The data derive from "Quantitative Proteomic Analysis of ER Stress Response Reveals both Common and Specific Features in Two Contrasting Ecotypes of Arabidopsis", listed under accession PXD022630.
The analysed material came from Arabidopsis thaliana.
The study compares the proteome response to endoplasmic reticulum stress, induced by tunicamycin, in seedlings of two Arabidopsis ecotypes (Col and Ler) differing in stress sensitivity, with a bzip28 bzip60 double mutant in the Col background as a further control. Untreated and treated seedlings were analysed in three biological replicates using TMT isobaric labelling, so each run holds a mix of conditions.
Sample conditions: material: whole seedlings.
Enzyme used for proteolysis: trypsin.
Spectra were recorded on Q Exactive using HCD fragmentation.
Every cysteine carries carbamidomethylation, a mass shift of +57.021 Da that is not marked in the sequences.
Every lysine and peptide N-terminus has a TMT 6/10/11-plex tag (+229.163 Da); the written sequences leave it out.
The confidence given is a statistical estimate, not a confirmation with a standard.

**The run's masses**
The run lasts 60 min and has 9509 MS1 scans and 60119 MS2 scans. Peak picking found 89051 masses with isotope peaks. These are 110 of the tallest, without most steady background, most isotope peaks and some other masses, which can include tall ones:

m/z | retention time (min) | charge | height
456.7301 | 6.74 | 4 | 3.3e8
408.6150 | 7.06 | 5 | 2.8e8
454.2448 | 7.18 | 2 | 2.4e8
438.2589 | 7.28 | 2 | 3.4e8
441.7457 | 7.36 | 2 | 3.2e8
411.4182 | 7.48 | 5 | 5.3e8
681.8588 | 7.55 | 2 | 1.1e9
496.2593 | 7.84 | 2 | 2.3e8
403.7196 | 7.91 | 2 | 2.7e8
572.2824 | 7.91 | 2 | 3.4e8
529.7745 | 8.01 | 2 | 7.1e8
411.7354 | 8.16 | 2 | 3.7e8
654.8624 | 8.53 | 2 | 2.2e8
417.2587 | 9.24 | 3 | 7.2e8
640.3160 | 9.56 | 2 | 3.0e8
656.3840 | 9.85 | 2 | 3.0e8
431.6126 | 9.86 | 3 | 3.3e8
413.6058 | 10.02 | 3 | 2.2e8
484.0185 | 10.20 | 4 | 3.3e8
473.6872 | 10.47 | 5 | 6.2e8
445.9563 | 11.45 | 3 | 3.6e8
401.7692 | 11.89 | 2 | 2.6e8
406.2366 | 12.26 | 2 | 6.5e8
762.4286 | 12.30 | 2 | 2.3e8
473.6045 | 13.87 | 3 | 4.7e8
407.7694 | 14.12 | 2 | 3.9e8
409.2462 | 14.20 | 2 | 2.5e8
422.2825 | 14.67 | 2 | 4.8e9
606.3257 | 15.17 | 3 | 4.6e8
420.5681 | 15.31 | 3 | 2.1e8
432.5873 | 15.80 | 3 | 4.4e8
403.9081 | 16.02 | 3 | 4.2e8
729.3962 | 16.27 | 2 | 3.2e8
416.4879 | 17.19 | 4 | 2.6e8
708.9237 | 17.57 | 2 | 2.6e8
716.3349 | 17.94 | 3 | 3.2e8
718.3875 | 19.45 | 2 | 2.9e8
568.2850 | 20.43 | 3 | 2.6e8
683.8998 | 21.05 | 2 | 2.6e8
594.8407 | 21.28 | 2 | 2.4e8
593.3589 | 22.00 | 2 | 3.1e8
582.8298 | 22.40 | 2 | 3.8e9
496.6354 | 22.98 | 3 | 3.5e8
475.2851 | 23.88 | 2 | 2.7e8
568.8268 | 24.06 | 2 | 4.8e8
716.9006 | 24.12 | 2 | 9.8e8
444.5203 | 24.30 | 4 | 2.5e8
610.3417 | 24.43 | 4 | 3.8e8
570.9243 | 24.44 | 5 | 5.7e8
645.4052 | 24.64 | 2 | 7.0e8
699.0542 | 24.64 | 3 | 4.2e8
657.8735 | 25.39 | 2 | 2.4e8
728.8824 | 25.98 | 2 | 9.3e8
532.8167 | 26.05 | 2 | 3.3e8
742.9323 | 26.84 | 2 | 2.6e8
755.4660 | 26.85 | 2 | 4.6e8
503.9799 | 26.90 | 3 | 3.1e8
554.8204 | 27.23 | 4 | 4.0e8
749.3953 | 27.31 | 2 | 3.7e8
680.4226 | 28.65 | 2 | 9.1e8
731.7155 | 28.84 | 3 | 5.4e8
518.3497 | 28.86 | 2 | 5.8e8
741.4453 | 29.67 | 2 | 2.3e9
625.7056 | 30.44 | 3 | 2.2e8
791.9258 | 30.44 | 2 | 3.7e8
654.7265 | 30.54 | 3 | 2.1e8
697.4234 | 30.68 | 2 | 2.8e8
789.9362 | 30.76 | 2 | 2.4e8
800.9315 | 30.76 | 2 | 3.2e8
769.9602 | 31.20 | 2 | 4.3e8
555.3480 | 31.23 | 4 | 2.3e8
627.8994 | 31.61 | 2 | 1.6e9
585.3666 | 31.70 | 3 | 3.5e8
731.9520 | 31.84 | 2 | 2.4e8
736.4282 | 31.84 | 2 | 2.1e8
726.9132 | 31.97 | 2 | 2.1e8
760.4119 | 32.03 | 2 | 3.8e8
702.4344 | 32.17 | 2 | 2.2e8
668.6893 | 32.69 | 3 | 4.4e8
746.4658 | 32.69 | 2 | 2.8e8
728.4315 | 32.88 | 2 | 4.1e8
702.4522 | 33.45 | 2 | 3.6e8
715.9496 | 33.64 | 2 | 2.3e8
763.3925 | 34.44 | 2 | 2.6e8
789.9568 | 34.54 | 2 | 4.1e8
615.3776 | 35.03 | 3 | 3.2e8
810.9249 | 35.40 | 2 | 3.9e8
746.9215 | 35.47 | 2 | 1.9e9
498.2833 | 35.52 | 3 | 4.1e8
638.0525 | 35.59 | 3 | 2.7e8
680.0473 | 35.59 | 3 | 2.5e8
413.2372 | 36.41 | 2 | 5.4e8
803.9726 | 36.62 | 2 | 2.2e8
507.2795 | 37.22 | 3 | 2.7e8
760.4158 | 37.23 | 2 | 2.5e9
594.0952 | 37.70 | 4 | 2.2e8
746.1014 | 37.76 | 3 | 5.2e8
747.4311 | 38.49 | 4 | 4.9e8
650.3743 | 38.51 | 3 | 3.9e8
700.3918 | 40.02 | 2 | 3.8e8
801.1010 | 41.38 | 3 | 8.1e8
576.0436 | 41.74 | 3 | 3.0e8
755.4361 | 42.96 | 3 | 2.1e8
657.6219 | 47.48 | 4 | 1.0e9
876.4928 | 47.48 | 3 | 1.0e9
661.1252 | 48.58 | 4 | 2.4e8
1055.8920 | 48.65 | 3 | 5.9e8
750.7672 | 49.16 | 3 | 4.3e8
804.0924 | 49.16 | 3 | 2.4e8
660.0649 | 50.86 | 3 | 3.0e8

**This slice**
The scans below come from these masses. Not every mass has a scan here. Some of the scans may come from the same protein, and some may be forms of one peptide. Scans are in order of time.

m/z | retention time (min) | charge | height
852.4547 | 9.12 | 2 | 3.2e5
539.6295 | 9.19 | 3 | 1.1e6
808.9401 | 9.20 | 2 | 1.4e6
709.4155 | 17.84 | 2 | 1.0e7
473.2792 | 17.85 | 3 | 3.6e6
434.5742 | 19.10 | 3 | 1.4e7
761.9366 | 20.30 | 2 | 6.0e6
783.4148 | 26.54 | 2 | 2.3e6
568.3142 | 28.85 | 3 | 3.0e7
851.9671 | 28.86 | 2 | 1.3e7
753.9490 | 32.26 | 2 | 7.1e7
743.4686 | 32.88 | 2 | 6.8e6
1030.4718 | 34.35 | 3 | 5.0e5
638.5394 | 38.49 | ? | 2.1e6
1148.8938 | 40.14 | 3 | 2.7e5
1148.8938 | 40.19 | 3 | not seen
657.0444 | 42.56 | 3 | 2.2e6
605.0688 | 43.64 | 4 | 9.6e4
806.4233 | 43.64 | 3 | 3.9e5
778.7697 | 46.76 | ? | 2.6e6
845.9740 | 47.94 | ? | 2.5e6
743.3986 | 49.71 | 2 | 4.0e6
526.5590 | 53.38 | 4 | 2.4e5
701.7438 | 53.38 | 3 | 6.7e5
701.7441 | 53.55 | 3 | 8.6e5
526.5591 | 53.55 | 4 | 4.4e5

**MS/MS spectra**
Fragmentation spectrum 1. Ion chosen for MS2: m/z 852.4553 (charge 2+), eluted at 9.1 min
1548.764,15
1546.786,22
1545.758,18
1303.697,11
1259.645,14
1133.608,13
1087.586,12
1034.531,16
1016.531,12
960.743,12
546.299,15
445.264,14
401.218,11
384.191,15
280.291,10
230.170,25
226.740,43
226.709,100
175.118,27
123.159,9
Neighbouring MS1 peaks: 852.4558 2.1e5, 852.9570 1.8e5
Assigned peaks:
* 175.118 = y1 +R
* 401.218 = y3 +PE
* 1016.531 = y10
* 1087.586 = y11 +A
* 1259.645 = y13 +TA
* 445.264 = b2 +SQ
* 546.299 = b3 +T
* 1034.531 = b9
* 1133.608 = b10 +V
* 1303.697 = b12 +VA
* 384.191 = y3-17
* 230.170 = intact tag
First choice: SQTAATSSAVVAPER
Certainty: 99%

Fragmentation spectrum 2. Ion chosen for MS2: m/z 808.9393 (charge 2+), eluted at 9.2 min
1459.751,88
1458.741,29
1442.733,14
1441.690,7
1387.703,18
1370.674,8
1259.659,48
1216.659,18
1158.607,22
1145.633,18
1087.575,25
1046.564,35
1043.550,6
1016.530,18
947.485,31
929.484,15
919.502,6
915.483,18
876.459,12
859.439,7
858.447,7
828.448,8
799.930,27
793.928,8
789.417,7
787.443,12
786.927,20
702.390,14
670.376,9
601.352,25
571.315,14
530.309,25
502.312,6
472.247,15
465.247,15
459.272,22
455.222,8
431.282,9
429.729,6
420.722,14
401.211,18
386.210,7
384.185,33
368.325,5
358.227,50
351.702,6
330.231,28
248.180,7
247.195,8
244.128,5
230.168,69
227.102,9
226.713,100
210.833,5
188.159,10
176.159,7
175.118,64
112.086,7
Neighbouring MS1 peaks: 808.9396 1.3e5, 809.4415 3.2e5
Against scan 1, the neutral mass is about 87.03 Da lighter. Recurring here: that scan's y1, y3, y10, y11 and y13. Moved by the same mass: that scan's b2 to 358.227 (b1 here), b3 to 459.272 (b2 here), b9 to 947.485 (b8 here), b10 to 1046.564 (b9 here), b12 to 1216.659 (b11 here).
Assigned peaks:
* 175.118 = y1 +R
* 401.211 = y3 +PE
* 472.247 = y4 +A
* 571.315 = y5 +V
* 670.376 = y6 +V
* 828.448 = y8 +SA
* 915.483 = y9 +S
* 1016.530 = y10 +T
* 1087.575 = y11 +A
* 1158.607 = y12 +A
* 1259.659 = y13 +T
* 358.227 = b1 +Q
* 459.272 = b2 +T
* 530.309 = b3 +A
* 601.352 = b4 +A
* 702.390 = b5 +T
* 789.417 = b6 +S
* 876.459 = b7 +S
* 947.485 = b8 +A
* 1046.564 = b9 +V
* 1145.633 = b10 +V
* 1216.659 = b11 +A
* 1442.733 = b13 +PE
* 384.185 = y3-17
* 455.222 = y4-17
* 858.447 = b7-18
* 859.439 = b7-17
* 929.484 = b8-18
* 330.231 = a1
* 431.282 = a2
* 502.312 = a3
* 919.502 = a8
* 799.930 = p-18^2
* 227.102 = internal PE
* 244.128 = internal TAA
* 112.086 = Imm-R-17
* 230.168 = intact tag
First choice: QTAATSSAVVAPER
Certainty: 99%

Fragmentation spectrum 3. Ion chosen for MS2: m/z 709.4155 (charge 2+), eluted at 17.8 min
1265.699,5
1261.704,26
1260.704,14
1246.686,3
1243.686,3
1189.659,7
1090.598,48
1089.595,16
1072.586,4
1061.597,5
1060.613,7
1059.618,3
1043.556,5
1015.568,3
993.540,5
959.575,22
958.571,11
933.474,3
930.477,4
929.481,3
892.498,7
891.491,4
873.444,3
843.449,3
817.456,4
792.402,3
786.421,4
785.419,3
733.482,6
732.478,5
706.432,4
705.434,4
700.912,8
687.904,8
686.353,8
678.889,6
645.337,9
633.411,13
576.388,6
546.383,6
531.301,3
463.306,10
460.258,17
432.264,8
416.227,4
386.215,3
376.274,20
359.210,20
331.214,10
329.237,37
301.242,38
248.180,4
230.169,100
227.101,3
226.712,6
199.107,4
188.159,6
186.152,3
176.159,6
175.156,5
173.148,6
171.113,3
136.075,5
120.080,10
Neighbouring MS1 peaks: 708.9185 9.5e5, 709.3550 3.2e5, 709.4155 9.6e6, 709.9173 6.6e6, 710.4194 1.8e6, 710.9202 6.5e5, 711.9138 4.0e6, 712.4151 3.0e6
Assigned peaks:
* 376.274 = y1 +K
* 546.383 = y3 +GL
* 633.411 = y4 +S
* 732.478 = y5 +V
* 958.571 = y7 +PE
* 1059.618 = y8 +T
* 359.210 = b1 +E
* 460.258 = b2 +T
* 686.353 = b4 +PE
* 785.419 = b5 +V
* 929.481 = b7 +SG
* 331.214 = a1
* 432.264 = a2
* 230.169 = intact tag
First choice: ETPEVSGLK
Certainty: 99%

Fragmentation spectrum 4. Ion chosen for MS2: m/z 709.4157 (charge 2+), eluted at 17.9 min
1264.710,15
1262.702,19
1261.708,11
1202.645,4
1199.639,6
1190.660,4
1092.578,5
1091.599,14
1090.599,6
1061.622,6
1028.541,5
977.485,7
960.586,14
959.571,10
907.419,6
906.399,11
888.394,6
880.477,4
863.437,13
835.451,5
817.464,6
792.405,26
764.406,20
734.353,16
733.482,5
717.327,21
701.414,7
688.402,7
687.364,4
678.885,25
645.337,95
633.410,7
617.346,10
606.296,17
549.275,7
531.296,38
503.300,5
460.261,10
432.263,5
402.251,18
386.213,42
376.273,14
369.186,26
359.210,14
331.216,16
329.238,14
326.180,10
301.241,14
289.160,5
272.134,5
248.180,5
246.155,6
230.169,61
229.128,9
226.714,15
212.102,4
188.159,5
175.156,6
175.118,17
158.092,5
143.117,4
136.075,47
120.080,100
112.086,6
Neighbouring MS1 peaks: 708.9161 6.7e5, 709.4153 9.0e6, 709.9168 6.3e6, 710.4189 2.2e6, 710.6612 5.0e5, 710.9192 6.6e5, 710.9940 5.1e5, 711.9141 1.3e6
Same precursor as scan 3 and at about the same time. Shared peaks include scan 3's b1, b2, y1 and y4.
Assigned peaks:
* 376.273 = y1 +K
* 633.410 = y4 +SGL
* 359.210 = b1 +E
* 460.261 = b2 +T
* 331.216 = a1
* 432.263 = a2
* 230.169 = intact tag
First choice: ETPEVSGLK
Certainty: 90%

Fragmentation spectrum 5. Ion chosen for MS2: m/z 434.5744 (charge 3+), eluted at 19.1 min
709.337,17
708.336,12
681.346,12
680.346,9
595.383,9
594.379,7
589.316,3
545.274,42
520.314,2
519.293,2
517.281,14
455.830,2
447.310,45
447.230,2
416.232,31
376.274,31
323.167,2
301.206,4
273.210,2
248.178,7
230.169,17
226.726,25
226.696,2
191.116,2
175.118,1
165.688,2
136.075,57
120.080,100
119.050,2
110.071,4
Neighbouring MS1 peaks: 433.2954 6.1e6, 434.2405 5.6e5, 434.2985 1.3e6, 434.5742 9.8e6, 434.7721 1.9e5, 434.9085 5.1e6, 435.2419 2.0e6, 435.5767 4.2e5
Assigned peaks:
* 376.274 = y1 +K
* 447.310 = y2 +A
* 594.379 = y3 +F
* 301.206 = b1 +A
* 416.232 = b2 +D
* 545.274 = b3 +E
* 708.336 = b4 +Y
* 273.210 = a1
* 517.281 = a3
* 680.346 = a4
* 120.080 = Imm-F
* 136.075 = Imm-Y
* 230.169 = intact tag
First choice: ADEYFAK
Certainty: 99%

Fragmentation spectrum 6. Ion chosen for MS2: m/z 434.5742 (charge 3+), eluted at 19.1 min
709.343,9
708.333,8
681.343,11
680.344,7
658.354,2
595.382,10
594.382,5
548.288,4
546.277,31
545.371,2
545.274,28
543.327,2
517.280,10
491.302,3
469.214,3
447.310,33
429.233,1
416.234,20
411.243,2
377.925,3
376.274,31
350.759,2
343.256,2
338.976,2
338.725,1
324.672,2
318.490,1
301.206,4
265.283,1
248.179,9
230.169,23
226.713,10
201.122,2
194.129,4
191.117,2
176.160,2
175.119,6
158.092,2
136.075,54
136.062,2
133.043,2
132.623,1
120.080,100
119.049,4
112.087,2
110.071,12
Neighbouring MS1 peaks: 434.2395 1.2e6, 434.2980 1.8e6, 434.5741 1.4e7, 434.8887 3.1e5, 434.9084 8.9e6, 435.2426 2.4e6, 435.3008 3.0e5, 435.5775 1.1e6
The same precursor as scan 5 and at about the same time. The peaks in common include scan 5's b1, b2, b3, b4, y1, y2 and y3.
Assigned peaks:
* 376.274 = y1 +K
* 447.310 = y2 +A
* 594.382 = y3 +F
* 301.206 = b1 +A
* 416.234 = b2 +D
* 545.274 = b3 +E
* 708.333 = b4 +Y
* 517.280 = a3
* 680.344 = a4
* 120.080 = Imm-F
* 136.075 = Imm-Y
* 230.169 = intact tag
First choice: ADEYFAK
Certainty: 99%

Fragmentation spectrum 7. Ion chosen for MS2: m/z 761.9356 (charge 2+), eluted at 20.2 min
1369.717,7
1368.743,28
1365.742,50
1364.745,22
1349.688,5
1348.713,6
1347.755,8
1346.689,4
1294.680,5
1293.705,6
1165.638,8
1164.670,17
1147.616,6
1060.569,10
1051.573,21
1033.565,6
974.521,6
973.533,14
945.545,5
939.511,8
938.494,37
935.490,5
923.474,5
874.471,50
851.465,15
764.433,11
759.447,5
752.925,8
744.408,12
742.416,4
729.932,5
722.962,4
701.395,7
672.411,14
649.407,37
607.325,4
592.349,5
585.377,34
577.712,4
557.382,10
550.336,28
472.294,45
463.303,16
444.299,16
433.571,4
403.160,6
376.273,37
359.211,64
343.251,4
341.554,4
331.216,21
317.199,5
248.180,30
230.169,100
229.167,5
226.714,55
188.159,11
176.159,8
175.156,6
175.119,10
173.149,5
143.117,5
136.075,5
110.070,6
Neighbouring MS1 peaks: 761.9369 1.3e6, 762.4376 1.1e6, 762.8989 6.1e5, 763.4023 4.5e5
Assigned peaks:
* 376.273 = y1 +K
* 463.303 = y2 +S
* 550.336 = y3 +S
* 649.407 = y4 +V
* 764.433 = y5 +D
* 851.465 = y6 +S
* 938.494 = y7 +S
* 1051.573 = y8 +L
* 1164.670 = y9 +L
* 359.211 = b1 +E
* 472.294 = b2 +L
* 585.377 = b3 +L
* 672.411 = b4 +S
* 759.447 = b5 +S
* 874.471 = b6 +D
* 973.533 = b7 +V
* 1060.569 = b8 +S
* 1147.616 = b9 +S
* 1033.565 = y8-18
* 331.216 = a1
* 444.299 = a2
* 557.382 = a3
* 945.545 = a7
* 752.925 = p-18^2
* 230.169 = intact tag
* 939.511 = y7 M+1
* 974.521 = b7 M+1
First choice: ELLSSDVSSK
Certainty: 99%

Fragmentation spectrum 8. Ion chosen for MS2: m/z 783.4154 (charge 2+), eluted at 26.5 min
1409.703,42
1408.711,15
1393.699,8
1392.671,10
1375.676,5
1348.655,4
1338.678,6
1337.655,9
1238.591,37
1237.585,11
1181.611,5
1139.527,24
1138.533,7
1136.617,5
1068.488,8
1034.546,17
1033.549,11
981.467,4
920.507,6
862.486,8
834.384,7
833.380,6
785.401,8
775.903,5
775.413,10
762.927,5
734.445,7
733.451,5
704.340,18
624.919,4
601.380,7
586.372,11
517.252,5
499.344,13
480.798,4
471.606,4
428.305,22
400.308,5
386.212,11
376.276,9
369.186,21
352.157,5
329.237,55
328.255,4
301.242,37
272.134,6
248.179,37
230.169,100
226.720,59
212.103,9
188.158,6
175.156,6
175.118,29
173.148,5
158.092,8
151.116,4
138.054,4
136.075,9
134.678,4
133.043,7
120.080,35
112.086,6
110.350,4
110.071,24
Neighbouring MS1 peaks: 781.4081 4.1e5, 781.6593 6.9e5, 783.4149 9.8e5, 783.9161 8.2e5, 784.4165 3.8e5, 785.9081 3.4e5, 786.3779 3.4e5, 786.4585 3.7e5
Assigned peaks:
* 175.118 = y1 +R
* 386.212 = y3 +PN
* 704.340 = y6 +GNF
* 833.380 = y7 +E
* 1138.533 = y10 +ASF
* 1237.585 = y11 +V
* 329.237 = b1 +V
* 428.305 = b2 +V
* 499.344 = b3 +A
* 586.372 = b4 +S
* 733.451 = b5 +F
* 862.486 = b6 +E
* 1033.549 = b8 +GN
* 158.092 = y1-17
* 272.134 = y2-17
* 369.186 = y3-17
* 301.242 = a1
* 400.308 = a2
* 112.086 = Imm-R-17
* 120.080 = Imm-F
* 230.169 = intact tag
First choice: VVASFEGNFPNR
Certainty: 99%

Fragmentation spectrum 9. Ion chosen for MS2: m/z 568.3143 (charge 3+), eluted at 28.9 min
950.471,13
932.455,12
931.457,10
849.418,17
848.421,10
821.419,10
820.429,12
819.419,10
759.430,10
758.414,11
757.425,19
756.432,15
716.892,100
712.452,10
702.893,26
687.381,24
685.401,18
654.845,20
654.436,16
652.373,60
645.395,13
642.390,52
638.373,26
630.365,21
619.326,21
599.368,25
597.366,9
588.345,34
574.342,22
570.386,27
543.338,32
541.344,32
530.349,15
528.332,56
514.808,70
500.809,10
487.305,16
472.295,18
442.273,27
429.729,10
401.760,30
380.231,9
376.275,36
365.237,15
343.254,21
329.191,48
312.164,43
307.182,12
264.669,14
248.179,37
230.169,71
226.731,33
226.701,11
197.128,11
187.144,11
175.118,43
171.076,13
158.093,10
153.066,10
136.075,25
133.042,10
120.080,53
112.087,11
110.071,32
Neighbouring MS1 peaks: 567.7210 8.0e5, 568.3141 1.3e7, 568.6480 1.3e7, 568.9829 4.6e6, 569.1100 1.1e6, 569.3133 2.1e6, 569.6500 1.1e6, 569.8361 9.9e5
Assigned peaks:
* 175.118 = y1 +R
* 329.191 = y3 +PG
* 442.273 = y4 +L
* 541.344 = y5 +V
* 642.390 = y6 +T
* 343.254 = b1 +L
* 472.295 = b2 +E
* 543.338 = b3 +A
* 630.365 = b4 +S
* 687.381 = b5 +G
* 158.093 = y1-17
* 312.164 = y3-17
* 112.087 = Imm-R-17
* 133.042 = Imm-C(cam)
* 230.169 = intact tag
First choice: LEASGCTLTVLPGR
Certainty: 99%

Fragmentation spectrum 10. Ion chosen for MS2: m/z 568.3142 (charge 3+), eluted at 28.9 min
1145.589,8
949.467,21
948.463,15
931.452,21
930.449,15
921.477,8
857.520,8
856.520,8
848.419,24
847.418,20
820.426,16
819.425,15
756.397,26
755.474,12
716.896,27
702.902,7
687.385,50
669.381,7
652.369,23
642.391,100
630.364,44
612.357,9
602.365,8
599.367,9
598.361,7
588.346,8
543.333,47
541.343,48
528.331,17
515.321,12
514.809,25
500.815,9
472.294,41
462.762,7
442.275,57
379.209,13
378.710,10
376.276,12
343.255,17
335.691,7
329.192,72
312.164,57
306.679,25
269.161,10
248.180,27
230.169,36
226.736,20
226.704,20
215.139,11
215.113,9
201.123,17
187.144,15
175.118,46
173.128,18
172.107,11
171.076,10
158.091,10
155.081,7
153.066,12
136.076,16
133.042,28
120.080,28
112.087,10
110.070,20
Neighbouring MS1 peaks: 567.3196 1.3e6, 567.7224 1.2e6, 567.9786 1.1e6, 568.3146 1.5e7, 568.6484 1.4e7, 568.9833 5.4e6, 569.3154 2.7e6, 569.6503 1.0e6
Same precursor as scan 9 and at about the same time. Shared peaks include that scan's b3, b4, b5, y1, y3, y4, y5 and y6.
Assigned peaks:
* 175.118 = y1 +R
* 329.192 = y3 +PG
* 442.275 = y4 +L
* 541.343 = y5 +V
* 642.391 = y6 +T
* 755.474 = y7 +L
* 856.520 = y8 +T
* 343.255 = b1 +L
* 472.294 = b2 +E
* 543.333 = b3 +A
* 630.364 = b4 +S
* 687.385 = b5 +G
* 847.418 = b6 +C
* 948.463 = b7 +T
* 158.091 = y1-17
* 215.113 = y2-17
* 312.164 = y3-17
* 612.357 = b4-18
* 930.449 = b7-18
* 602.365 = a4
* 819.425 = a6
* 155.081 = internal PG
* 173.128 = internal TV-28
* 187.144 = internal TL-28
* 201.123 = internal TV
* 215.139 = internal TL
* 112.087 = Imm-R-17
* 133.042 = Imm-C(cam)
* 230.169 = intact tag
* 857.520 = y8 M+1
First choice: LEASGCTLTVLPGR
Certainty: 99%

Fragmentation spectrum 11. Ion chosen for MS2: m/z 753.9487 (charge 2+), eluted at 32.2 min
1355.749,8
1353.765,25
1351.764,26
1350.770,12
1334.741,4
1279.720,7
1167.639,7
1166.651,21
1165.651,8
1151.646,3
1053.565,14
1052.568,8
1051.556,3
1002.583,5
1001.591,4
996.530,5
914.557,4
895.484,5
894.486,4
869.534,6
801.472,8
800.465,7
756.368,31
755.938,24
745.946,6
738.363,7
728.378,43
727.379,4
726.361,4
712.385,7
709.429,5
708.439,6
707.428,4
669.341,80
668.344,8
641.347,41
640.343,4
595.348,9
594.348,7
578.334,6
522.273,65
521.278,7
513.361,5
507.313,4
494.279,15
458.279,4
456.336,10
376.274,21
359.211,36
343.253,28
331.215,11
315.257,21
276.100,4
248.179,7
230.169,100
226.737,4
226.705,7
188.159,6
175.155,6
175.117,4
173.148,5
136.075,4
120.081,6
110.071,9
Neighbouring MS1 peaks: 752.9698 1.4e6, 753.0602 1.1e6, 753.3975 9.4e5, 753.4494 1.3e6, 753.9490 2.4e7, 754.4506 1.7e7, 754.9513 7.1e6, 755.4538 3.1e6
Assigned peaks:
* 376.274 = y1 +K
* 507.313 = y2 +M
* 594.348 = y3 +S
* 707.428 = y4 +L
* 1051.556 = y8
* 343.253 = b1 +I
* 456.336 = b2 +L
* 513.361 = b3 +G
* 800.465 = b6 +TGE
* 315.257 = a1
* 230.169 = intact tag
First choice: ILGTGELSMK
Certainty: 90%

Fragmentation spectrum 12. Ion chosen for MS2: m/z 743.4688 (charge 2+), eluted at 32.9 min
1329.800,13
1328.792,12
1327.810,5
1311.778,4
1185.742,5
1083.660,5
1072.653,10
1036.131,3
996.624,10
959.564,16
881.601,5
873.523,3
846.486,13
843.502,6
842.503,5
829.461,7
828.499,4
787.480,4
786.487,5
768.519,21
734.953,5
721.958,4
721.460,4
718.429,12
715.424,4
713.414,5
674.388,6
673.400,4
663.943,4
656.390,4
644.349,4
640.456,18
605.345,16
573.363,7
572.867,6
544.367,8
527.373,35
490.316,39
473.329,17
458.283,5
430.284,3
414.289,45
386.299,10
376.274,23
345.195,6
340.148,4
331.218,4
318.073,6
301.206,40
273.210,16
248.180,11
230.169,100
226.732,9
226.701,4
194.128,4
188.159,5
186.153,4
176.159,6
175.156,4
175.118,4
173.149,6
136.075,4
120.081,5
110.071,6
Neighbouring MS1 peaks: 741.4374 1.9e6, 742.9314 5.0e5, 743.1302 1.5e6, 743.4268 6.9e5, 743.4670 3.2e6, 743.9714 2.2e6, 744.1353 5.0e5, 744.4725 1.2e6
Assigned peaks:
* 376.274 = y1 +K
* 490.316 = y2 +N
* 605.345 = y3 +D
* 718.429 = y4 +I
* 846.486 = y5 +Q
* 959.564 = y6 +L
* 1072.653 = y7 +I
* 1185.742 = y8 +I
* 301.206 = b1 +A
* 414.289 = b2 +I
* 527.373 = b3 +I
* 640.456 = b4 +L
* 768.519 = b5 +Q
* 881.601 = b6 +I
* 996.624 = b7 +D
* 829.461 = y5-17
* 273.210 = a1
* 386.299 = a2
* 734.953 = p-17^2
* 230.169 = intact tag
First choice: AIILQIDNK
Certainty: 99%

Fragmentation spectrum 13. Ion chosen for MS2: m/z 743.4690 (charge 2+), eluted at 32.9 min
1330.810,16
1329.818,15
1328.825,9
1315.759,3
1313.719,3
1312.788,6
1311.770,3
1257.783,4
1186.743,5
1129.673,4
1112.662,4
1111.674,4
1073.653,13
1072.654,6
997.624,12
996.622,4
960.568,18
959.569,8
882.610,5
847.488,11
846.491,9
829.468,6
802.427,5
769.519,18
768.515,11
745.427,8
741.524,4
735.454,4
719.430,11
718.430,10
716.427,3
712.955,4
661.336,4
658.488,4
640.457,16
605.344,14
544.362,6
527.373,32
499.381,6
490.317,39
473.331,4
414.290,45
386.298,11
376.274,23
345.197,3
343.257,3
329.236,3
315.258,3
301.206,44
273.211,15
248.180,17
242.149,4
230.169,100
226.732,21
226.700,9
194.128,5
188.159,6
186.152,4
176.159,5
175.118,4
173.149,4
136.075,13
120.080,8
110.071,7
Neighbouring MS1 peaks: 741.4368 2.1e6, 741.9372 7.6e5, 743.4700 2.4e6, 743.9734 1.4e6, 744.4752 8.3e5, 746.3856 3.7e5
The same precursor as scan 12 and at about the same time. Recurring here: scan 12's b7, y1, y2, y3, y4, y5, y6 and y7.
Assigned peaks:
* 376.274 = y1 +K
* 490.317 = y2 +N
* 605.344 = y3 +D
* 718.430 = y4 +I
* 846.491 = y5 +Q
* 959.569 = y6 +L
* 1072.654 = y7 +I
* 301.206 = b1 +A
* 414.290 = b2 +I
* 527.373 = b3 +I
* 640.457 = b4 +L
* 768.515 = b5 +Q
* 996.622 = b7 +ID
* 273.211 = a1
* 386.298 = a2
* 499.381 = a3
* 242.149 = internal LQ
* 230.169 = intact tag
First choice: AIILQIDNK
Certainty: 99%

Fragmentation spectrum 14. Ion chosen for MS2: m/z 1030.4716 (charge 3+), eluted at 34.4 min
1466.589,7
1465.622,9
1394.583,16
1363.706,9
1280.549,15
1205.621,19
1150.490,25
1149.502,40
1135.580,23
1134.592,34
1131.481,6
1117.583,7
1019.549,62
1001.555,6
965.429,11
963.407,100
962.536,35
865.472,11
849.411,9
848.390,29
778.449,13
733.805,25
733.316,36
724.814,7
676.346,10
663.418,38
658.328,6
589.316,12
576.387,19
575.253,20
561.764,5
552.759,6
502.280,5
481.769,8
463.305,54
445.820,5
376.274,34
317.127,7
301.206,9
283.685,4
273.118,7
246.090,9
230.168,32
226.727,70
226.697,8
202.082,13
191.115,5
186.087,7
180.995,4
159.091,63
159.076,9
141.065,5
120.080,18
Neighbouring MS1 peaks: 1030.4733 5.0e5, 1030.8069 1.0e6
Assigned peaks:
* 376.274 = y1 +K
* 463.305 = y2 +S
* 576.387 = y3 +L
* 663.418 = y4 +S
* 778.449 = y5 +D
* 865.472 = y6 +S
* 962.536 = y7 +P
* 481.769 = y7^2
* 1019.549 = y8 +G
* 1134.592 = y9 +N(deam)
* 1205.621 = y10 +A
* 1363.706 = y12 +SA
* 301.206 = b1 +A
* 502.280 = b4 +SGG
* 589.316 = b5 +S
* 676.346 = b6 +S
* 848.390 = b8 +GD
* 963.407 = b9 +D
* 1149.502 = b10 +W
* 1280.549 = b11 +M
* 1394.583 = b12 +N
* 1465.622 = b13 +A
* 1001.555 = y8-18
* 658.328 = b6-18
* 1131.481 = b10-18
* 141.065 = internal SA-18
* 159.076 = internal SA
* 186.087 = internal NA
* 202.082 = internal NS
* 246.090 = internal MN
* 273.118 = internal NSA
* 317.127 = internal MNA
* 120.080 = Imm-F
* 159.091 = Imm-W
* 230.168 = intact tag
* 1135.580 = y9 M+1
* 1150.490 = b10 M+1
First choice: ASGGSSGDDWMNAFNSAAN(deam)GPSDSLSK
Certainty: 90%

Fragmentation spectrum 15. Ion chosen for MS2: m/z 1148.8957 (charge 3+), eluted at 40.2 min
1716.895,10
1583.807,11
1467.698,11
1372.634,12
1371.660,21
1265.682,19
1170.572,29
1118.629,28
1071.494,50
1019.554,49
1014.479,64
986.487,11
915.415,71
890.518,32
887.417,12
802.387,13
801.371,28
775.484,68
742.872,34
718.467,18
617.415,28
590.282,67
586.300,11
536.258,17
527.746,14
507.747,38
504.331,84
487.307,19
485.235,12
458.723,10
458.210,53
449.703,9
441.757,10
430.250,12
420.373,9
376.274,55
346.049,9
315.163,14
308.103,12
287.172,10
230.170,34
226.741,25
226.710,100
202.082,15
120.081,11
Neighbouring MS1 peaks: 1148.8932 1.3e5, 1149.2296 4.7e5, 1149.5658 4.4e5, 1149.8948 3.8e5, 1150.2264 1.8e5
Assigned peaks:
* 376.274 = y1 +K
* 504.331 = y2 +Q
* 617.415 = y3 +I
* 718.467 = y4 +T
* 775.484 = y5 +G
* 890.518 = y6 +D
* 1019.554 = y7 +E
* 1118.629 = y8 +V
* 1265.682 = y9 +F
* 430.250 = b2 +EA
* 590.282 = b3 +C
* 801.371 = b5 +PN
* 915.415 = b6 +N
* 1014.479 = b7 +V
* 1071.494 = b8 +G
* 1170.572 = b9 +V
* 1371.660 = b11 +SN
* 1583.807 = b13 +IV
* 487.307 = y2-17
* 1467.698 = b12-17
* 887.417 = a6
* 986.487 = a7
* 202.082 = internal SN
* 308.103 = internal CF
* 315.163 = internal SNI
* 120.081 = Imm-F
* 230.170 = intact tag
* 802.387 = b5 M+1
First choice: EACPNNVGVSNIVFSDSCFVEDGTIQK
Certainty: 99%

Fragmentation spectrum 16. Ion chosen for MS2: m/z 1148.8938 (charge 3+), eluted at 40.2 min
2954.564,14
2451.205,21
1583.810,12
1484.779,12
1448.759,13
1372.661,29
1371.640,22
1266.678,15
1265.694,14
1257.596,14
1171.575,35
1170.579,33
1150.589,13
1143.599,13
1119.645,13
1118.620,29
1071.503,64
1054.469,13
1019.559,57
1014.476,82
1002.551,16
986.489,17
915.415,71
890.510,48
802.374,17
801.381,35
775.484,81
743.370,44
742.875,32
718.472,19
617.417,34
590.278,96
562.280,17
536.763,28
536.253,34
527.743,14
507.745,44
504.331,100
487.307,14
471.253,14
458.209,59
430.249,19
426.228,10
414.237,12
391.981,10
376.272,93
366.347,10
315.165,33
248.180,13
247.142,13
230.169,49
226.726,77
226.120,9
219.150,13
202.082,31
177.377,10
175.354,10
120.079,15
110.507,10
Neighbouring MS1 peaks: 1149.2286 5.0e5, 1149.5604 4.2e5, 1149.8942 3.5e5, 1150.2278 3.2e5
The same precursor as scan 15 and at about the same time. The peaks in common include that scan's y2, y3, y4, y5, y6, y7, y8 and y9.
Assigned peaks:
* 376.272 = y1 +K
* 504.331 = y2 +Q
* 617.417 = y3 +I
* 718.472 = y4 +T
* 775.484 = y5 +G
* 890.510 = y6 +D
* 1019.559 = y7 +E
* 1118.620 = y8 +V
* 1265.694 = y9 +F
* 430.249 = b2 +EA
* 590.278 = b3 +C
* 801.381 = b5 +PN
* 915.415 = b6 +N
* 1014.476 = b7 +V
* 1071.503 = b8 +G
* 1170.579 = b9 +V
* 1257.596 = b10 +S
* 1371.640 = b11 +N
* 1583.810 = b13 +IV
* 487.307 = y2-17
* 1002.551 = y7-17
* 1054.469 = b8-17
* 562.280 = a3
* 986.489 = a7
* 202.082 = internal SN
* 219.150 = internal VF-28
* 247.142 = internal VF
* 315.165 = internal SNI
* 414.237 = internal VSNI
* 120.079 = Imm-F
* 230.169 = intact tag
* 802.374 = b5 M+1
* 1171.575 = b9 M+1
* 1266.678 = y9 M+1
* 1372.661 = b11 M+1
First choice: EACPNNVGVSNIVFSDSCFVEDGTIQK
Certainty: 99%

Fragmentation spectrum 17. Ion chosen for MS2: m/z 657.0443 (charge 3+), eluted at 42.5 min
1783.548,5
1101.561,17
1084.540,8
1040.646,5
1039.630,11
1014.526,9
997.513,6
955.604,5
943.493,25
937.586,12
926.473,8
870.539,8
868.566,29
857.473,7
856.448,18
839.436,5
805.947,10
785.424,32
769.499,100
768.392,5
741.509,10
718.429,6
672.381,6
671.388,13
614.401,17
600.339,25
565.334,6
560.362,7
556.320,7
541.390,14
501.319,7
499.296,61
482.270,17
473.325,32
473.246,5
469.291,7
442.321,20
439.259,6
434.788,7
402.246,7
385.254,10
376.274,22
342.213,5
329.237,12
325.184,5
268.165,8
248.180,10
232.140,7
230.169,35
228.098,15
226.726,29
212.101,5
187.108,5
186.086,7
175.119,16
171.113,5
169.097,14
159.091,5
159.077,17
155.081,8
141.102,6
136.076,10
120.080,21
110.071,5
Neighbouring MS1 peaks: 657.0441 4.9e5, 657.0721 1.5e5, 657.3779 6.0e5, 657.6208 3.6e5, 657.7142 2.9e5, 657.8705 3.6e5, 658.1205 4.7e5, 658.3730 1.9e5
Assigned peaks:
* 175.119 = y1 +R
* 232.140 = y2 +G
* 402.246 = y4 +GL
* 499.296 = y5 +P
* 600.339 = y6 +T
* 671.388 = y7 +A
* 785.424 = y8 +N
* 943.493 = y10 +SA
* 1014.526 = y11 +A
* 1101.561 = y12 +S
* 329.237 = b1 +V
* 442.321 = b2 +L
* 541.390 = b3 +V
* 769.499 = b5 +DI
* 868.566 = b6 +V
* 955.604 = b7 +S
* 482.270 = y5-17
* 768.392 = y8-17
* 839.436 = y9-17
* 926.473 = y10-17
* 997.513 = y11-17
* 1084.540 = y12-17
* 937.586 = b7-18
* 741.509 = a5
* 155.081 = internal PG
* 159.077 = internal SA
* 169.097 = internal VS-18
* 171.113 = internal GL
* 186.086 = internal AN
* 187.108 = internal VS
* 268.165 = internal PGL
* 325.184 = internal PGLG
* 230.169 = intact tag
* 672.381 = y7 M+1
First choice: VLVDIVSASANATPGLGR
Certainty: 99%

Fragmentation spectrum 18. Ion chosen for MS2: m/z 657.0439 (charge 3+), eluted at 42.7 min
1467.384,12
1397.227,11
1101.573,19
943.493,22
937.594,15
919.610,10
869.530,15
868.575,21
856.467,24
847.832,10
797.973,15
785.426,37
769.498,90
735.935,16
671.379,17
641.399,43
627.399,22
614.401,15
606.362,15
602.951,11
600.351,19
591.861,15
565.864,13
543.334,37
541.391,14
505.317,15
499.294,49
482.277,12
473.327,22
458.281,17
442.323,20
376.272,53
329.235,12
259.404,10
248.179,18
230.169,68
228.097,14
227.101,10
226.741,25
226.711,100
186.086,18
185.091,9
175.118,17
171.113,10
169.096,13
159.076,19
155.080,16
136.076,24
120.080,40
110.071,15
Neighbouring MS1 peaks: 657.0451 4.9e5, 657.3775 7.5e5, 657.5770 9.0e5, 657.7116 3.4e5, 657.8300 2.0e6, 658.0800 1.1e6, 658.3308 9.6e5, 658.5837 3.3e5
Same precursor as scan 17 and at about the same time. The peaks in common include that scan's b6, y1, y5, y6, y7, y8, y10 and y12.
Assigned peaks:
* 175.118 = y1 +R
* 499.294 = y5
* 600.351 = y6 +T
* 671.379 = y7 +A
* 785.426 = y8 +N
* 856.467 = y9 +A
* 943.493 = y10 +S
* 1101.573 = y12 +SA
* 329.235 = b1 +V
* 442.323 = b2 +L
* 541.391 = b3 +V
* 769.498 = b5 +DI
* 868.575 = b6 +V
* 482.277 = y5-17
* 937.594 = b7-18
* 230.169 = intact tag
First choice: VLVDIVSASANATPGLGR
Certainty: 99%

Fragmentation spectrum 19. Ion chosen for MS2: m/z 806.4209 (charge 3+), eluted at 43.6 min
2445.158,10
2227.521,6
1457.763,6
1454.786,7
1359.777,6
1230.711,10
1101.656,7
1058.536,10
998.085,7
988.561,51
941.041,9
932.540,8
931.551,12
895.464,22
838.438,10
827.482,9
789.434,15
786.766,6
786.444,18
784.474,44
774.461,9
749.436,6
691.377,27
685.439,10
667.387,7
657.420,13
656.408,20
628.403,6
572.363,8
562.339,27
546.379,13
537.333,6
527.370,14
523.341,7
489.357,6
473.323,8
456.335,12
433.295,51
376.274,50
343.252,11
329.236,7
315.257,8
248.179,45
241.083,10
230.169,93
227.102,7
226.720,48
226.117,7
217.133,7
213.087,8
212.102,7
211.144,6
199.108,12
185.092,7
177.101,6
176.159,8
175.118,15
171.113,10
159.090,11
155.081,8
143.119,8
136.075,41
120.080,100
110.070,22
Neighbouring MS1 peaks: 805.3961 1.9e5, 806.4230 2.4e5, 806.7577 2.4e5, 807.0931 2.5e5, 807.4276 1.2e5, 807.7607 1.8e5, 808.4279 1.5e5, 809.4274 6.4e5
Assigned peaks:
* 376.274 = y1 +K
* 433.295 = y2 +G
* 562.339 = y3 +E
* 691.377 = y4 +E
* 838.438 = y5 +F
* 895.464 = y6 +G
* 1058.536 = y7 +Y
* 343.252 = b1 +I
* 456.335 = b2 +L
* 527.370 = b3 +A
* 656.408 = b4 +E
* 784.474 = b5 +Q
* 931.551 = b6 +F
* 988.561 = b7 +G
* 1101.656 = b8 +I
* 1230.711 = b9 +E
* 315.257 = a1
* 143.119 = internal GI-28
* 171.113 = internal GI
* 120.080 = Imm-F
* 136.075 = Imm-Y
* 230.169 = intact tag
* 657.420 = b4 M+1
* 932.540 = b6 M+1
First choice: ILAEQFGIEEYGFEEGK
Certainty: 99%

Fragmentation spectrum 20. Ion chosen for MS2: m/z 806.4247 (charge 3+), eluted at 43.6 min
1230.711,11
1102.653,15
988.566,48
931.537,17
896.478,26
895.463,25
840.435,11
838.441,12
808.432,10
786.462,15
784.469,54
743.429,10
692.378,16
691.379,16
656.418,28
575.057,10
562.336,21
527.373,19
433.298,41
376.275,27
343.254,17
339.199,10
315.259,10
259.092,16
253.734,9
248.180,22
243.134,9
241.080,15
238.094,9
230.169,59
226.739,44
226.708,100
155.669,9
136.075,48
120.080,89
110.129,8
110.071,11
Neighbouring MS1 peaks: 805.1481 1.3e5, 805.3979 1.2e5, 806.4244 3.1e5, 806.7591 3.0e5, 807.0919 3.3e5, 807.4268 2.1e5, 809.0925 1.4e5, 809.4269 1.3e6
Same precursor as scan 19 and at about the same time. Shared peaks include scan 19's b7, b9, y1, y2, y3, y4, y5 and y6.
Assigned peaks:
* 376.275 = y1 +K
* 433.298 = y2 +G
* 562.336 = y3 +E
* 691.379 = y4 +E
* 838.441 = y5 +F
* 895.463 = y6 +G
* 343.254 = b1 +I
* 527.373 = b3 +LA
* 656.418 = b4 +E
* 784.469 = b5 +Q
* 931.537 = b6 +F
* 988.566 = b7 +G
* 1230.711 = b9 +IE
* 315.259 = a1
* 241.080 = internal EE-18
* 243.134 = internal IE
* 259.092 = internal EE
* 120.080 = Imm-F
* 136.075 = Imm-Y
* 230.169 = intact tag
* 896.478 = y6 M+1
First choice: ILAEQFGIEEYGFEEGK
Certainty: 99%

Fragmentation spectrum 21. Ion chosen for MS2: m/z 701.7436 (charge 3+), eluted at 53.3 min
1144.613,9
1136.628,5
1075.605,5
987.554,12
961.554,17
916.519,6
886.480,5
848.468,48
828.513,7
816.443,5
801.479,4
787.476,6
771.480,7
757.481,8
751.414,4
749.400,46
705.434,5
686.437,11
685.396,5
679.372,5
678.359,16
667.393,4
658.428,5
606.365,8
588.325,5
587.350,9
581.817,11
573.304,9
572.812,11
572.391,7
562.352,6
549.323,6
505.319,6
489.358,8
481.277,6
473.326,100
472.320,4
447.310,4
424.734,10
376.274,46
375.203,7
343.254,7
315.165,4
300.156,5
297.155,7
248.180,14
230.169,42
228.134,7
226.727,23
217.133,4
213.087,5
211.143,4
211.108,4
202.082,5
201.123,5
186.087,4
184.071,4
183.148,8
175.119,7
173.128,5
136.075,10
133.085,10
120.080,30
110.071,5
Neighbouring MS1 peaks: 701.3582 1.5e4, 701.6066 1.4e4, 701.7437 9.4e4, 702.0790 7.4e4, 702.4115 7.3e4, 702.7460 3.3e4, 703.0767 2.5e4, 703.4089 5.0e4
Assigned peaks:
* 376.274 = y1 +K
* 473.326 = y2 +P
* 572.391 = y3 +V
* 686.437 = y4 +N
* 757.481 = y5 +A
* 828.513 = y6 +A
* 549.323 = b3 +GYV
* 678.359 = b4 +E
* 749.400 = b5 +A
* 848.468 = b6 +V
* 961.554 = b7 +L
* 1075.605 = b8 +N
* 1144.613 = b9-18
* 173.128 = internal SL-28
* 184.071 = internal NS-18
* 186.087 = internal AN
* 201.123 = internal SL
* 202.082 = internal NS
* 228.134 = internal LN
* 297.155 = internal LNS-18
* 300.156 = internal VEA
* 315.165 = internal LNS
* 136.075 = Imm-Y
* 230.169 = intact tag
* 679.372 = b4 M+1
First choice: GYVEAVLNSLAANVPK
Certainty: 99%

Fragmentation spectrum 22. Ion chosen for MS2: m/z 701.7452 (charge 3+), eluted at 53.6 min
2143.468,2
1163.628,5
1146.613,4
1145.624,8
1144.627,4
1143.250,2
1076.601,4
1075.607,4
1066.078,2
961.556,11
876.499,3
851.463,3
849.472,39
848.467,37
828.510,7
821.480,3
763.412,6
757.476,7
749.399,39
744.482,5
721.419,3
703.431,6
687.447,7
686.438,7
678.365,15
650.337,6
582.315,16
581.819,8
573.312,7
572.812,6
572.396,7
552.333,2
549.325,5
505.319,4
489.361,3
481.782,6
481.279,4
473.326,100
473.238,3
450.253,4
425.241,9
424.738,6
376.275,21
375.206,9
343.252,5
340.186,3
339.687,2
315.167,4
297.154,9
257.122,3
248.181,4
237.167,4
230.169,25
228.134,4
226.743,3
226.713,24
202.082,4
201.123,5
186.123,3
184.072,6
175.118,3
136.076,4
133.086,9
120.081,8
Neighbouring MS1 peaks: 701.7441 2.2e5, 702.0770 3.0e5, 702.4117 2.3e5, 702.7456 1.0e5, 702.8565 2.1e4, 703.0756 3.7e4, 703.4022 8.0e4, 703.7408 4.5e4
The same precursor as scan 21 and at about the same time. Recurring here: scan 21's b7, b8, y1, y2, y3, y4, y5 and y6.
Assigned peaks:
* 376.275 = y1 +K
* 473.326 = y2 +P
* 237.167 = y2^2
* 572.396 = y3 +V
* 686.438 = y4 +N
* 757.476 = y5 +A
* 828.510 = y6 +A
* 450.253 = b2 +GY
* 549.325 = b3 +V
* 678.365 = b4 +E
* 749.399 = b5 +A
* 848.467 = b6 +V
* 961.556 = b7 +L
* 1075.607 = b8 +N
* 1144.627 = b9-18
* 184.072 = internal NS-18
* 201.123 = internal SL
* 202.082 = internal NS
* 228.134 = internal LN
* 257.122 = internal AAN
* 297.154 = internal LNS-18
* 315.167 = internal LNS
* 136.076 = Imm-Y
* 230.169 = intact tag
* 849.472 = b6 M+1
* 1076.601 = b8 M+1
First choice: GYVEAVLNSLAANVPK
Certainty: 99%

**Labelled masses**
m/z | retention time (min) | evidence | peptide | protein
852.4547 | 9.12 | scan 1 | SQTAATSSAVVAPER | RPL15
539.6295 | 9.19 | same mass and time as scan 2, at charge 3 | QTAATSSAVVAPER | RPL15
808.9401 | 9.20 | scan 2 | QTAATSSAVVAPER | RPL15
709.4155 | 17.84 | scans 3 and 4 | ETPEVSGLK | DRP2A (or a close relative)
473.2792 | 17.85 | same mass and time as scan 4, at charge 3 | ETPEVSGLK | DRP2A (or a close relative)
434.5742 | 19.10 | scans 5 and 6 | ADEYFAK | RPL15
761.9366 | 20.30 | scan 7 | ELLSSDVSSK | V-type proton ATPase subunit S1/VOA1 transmembrane domain-containing protein (A0A178VC66)
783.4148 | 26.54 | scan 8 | VVASFEGNFPNR | DRP2A (or a close relative)
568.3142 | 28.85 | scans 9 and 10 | LEASGCTLTVLPGR | RPL15
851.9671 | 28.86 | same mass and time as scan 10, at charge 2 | LEASGCTLTVLPGR | RPL15
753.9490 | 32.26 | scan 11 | ILGTGELSMK | RPL15
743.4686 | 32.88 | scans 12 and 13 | AIILQIDNK | DRP2A (or a close relative)
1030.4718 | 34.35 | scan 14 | ASGGSSGDDWMNAFNSAAN(deam)GPSDSLSK | DRP2A
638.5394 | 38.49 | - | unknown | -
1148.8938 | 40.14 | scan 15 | EACPNNVGVSNIVFSDSCFVEDGTIQK | V-type proton ATPase subunit S1/VOA1 transmembrane domain-containing protein (A0A178VC66)
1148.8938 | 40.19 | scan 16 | EACPNNVGVSNIVFSDSCFVEDGTIQK | V-type proton ATPase subunit S1/VOA1 transmembrane domain-containing protein (A0A178VC66)
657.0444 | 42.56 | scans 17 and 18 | VLVDIVSASANATPGLGR | DRP2A (or a close relative)
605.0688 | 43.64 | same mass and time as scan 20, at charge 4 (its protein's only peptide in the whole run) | ILAEQFGIEEYGFEEGK | VEP1 (rests on one peptide)
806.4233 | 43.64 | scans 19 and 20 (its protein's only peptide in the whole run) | ILAEQFGIEEYGFEEGK | VEP1 (rests on one peptide)
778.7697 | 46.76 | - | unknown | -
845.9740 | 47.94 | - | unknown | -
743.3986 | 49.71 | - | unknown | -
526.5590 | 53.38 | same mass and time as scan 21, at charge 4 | GYVEAVLNSLAANVPK | DRP2A (or a close relative)
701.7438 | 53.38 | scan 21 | GYVEAVLNSLAANVPK | DRP2A (or a close relative)
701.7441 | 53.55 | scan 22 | GYVEAVLNSLAANVPK | DRP2A (or a close relative)
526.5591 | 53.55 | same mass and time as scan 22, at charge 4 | GYVEAVLNSLAANVPK | DRP2A (or a close relative)

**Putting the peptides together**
- Scans 1, 2, 5, 6, 9, 10 and 11: 5 peptides of Large ribosomal subunit protein uL15c (RPL15, P25873). These scans cover residues 66-80, 201-210, 226-239 and 254-260 of its 277 residues.
- Scans 3, 4, 8, 12, 13, 14, 17, 18, 21 and 22: 6 peptides of Dynamin-2A (DRP2A, Q9SE83). These scans cover residues 90-98, 363-374, 435-452, 558-566, 739-754 and 840-866 of its 914 residues. 5 of the peptides could also come from a close relative.
- Scans 7, 15 and 16: 2 peptides of V-type proton ATPase subunit S1/VOA1 transmembrane domain-containing protein (AXX17_At3g13680, A0A178VC66). These scans cover residues 95-104 and 149-175 of its 321 residues.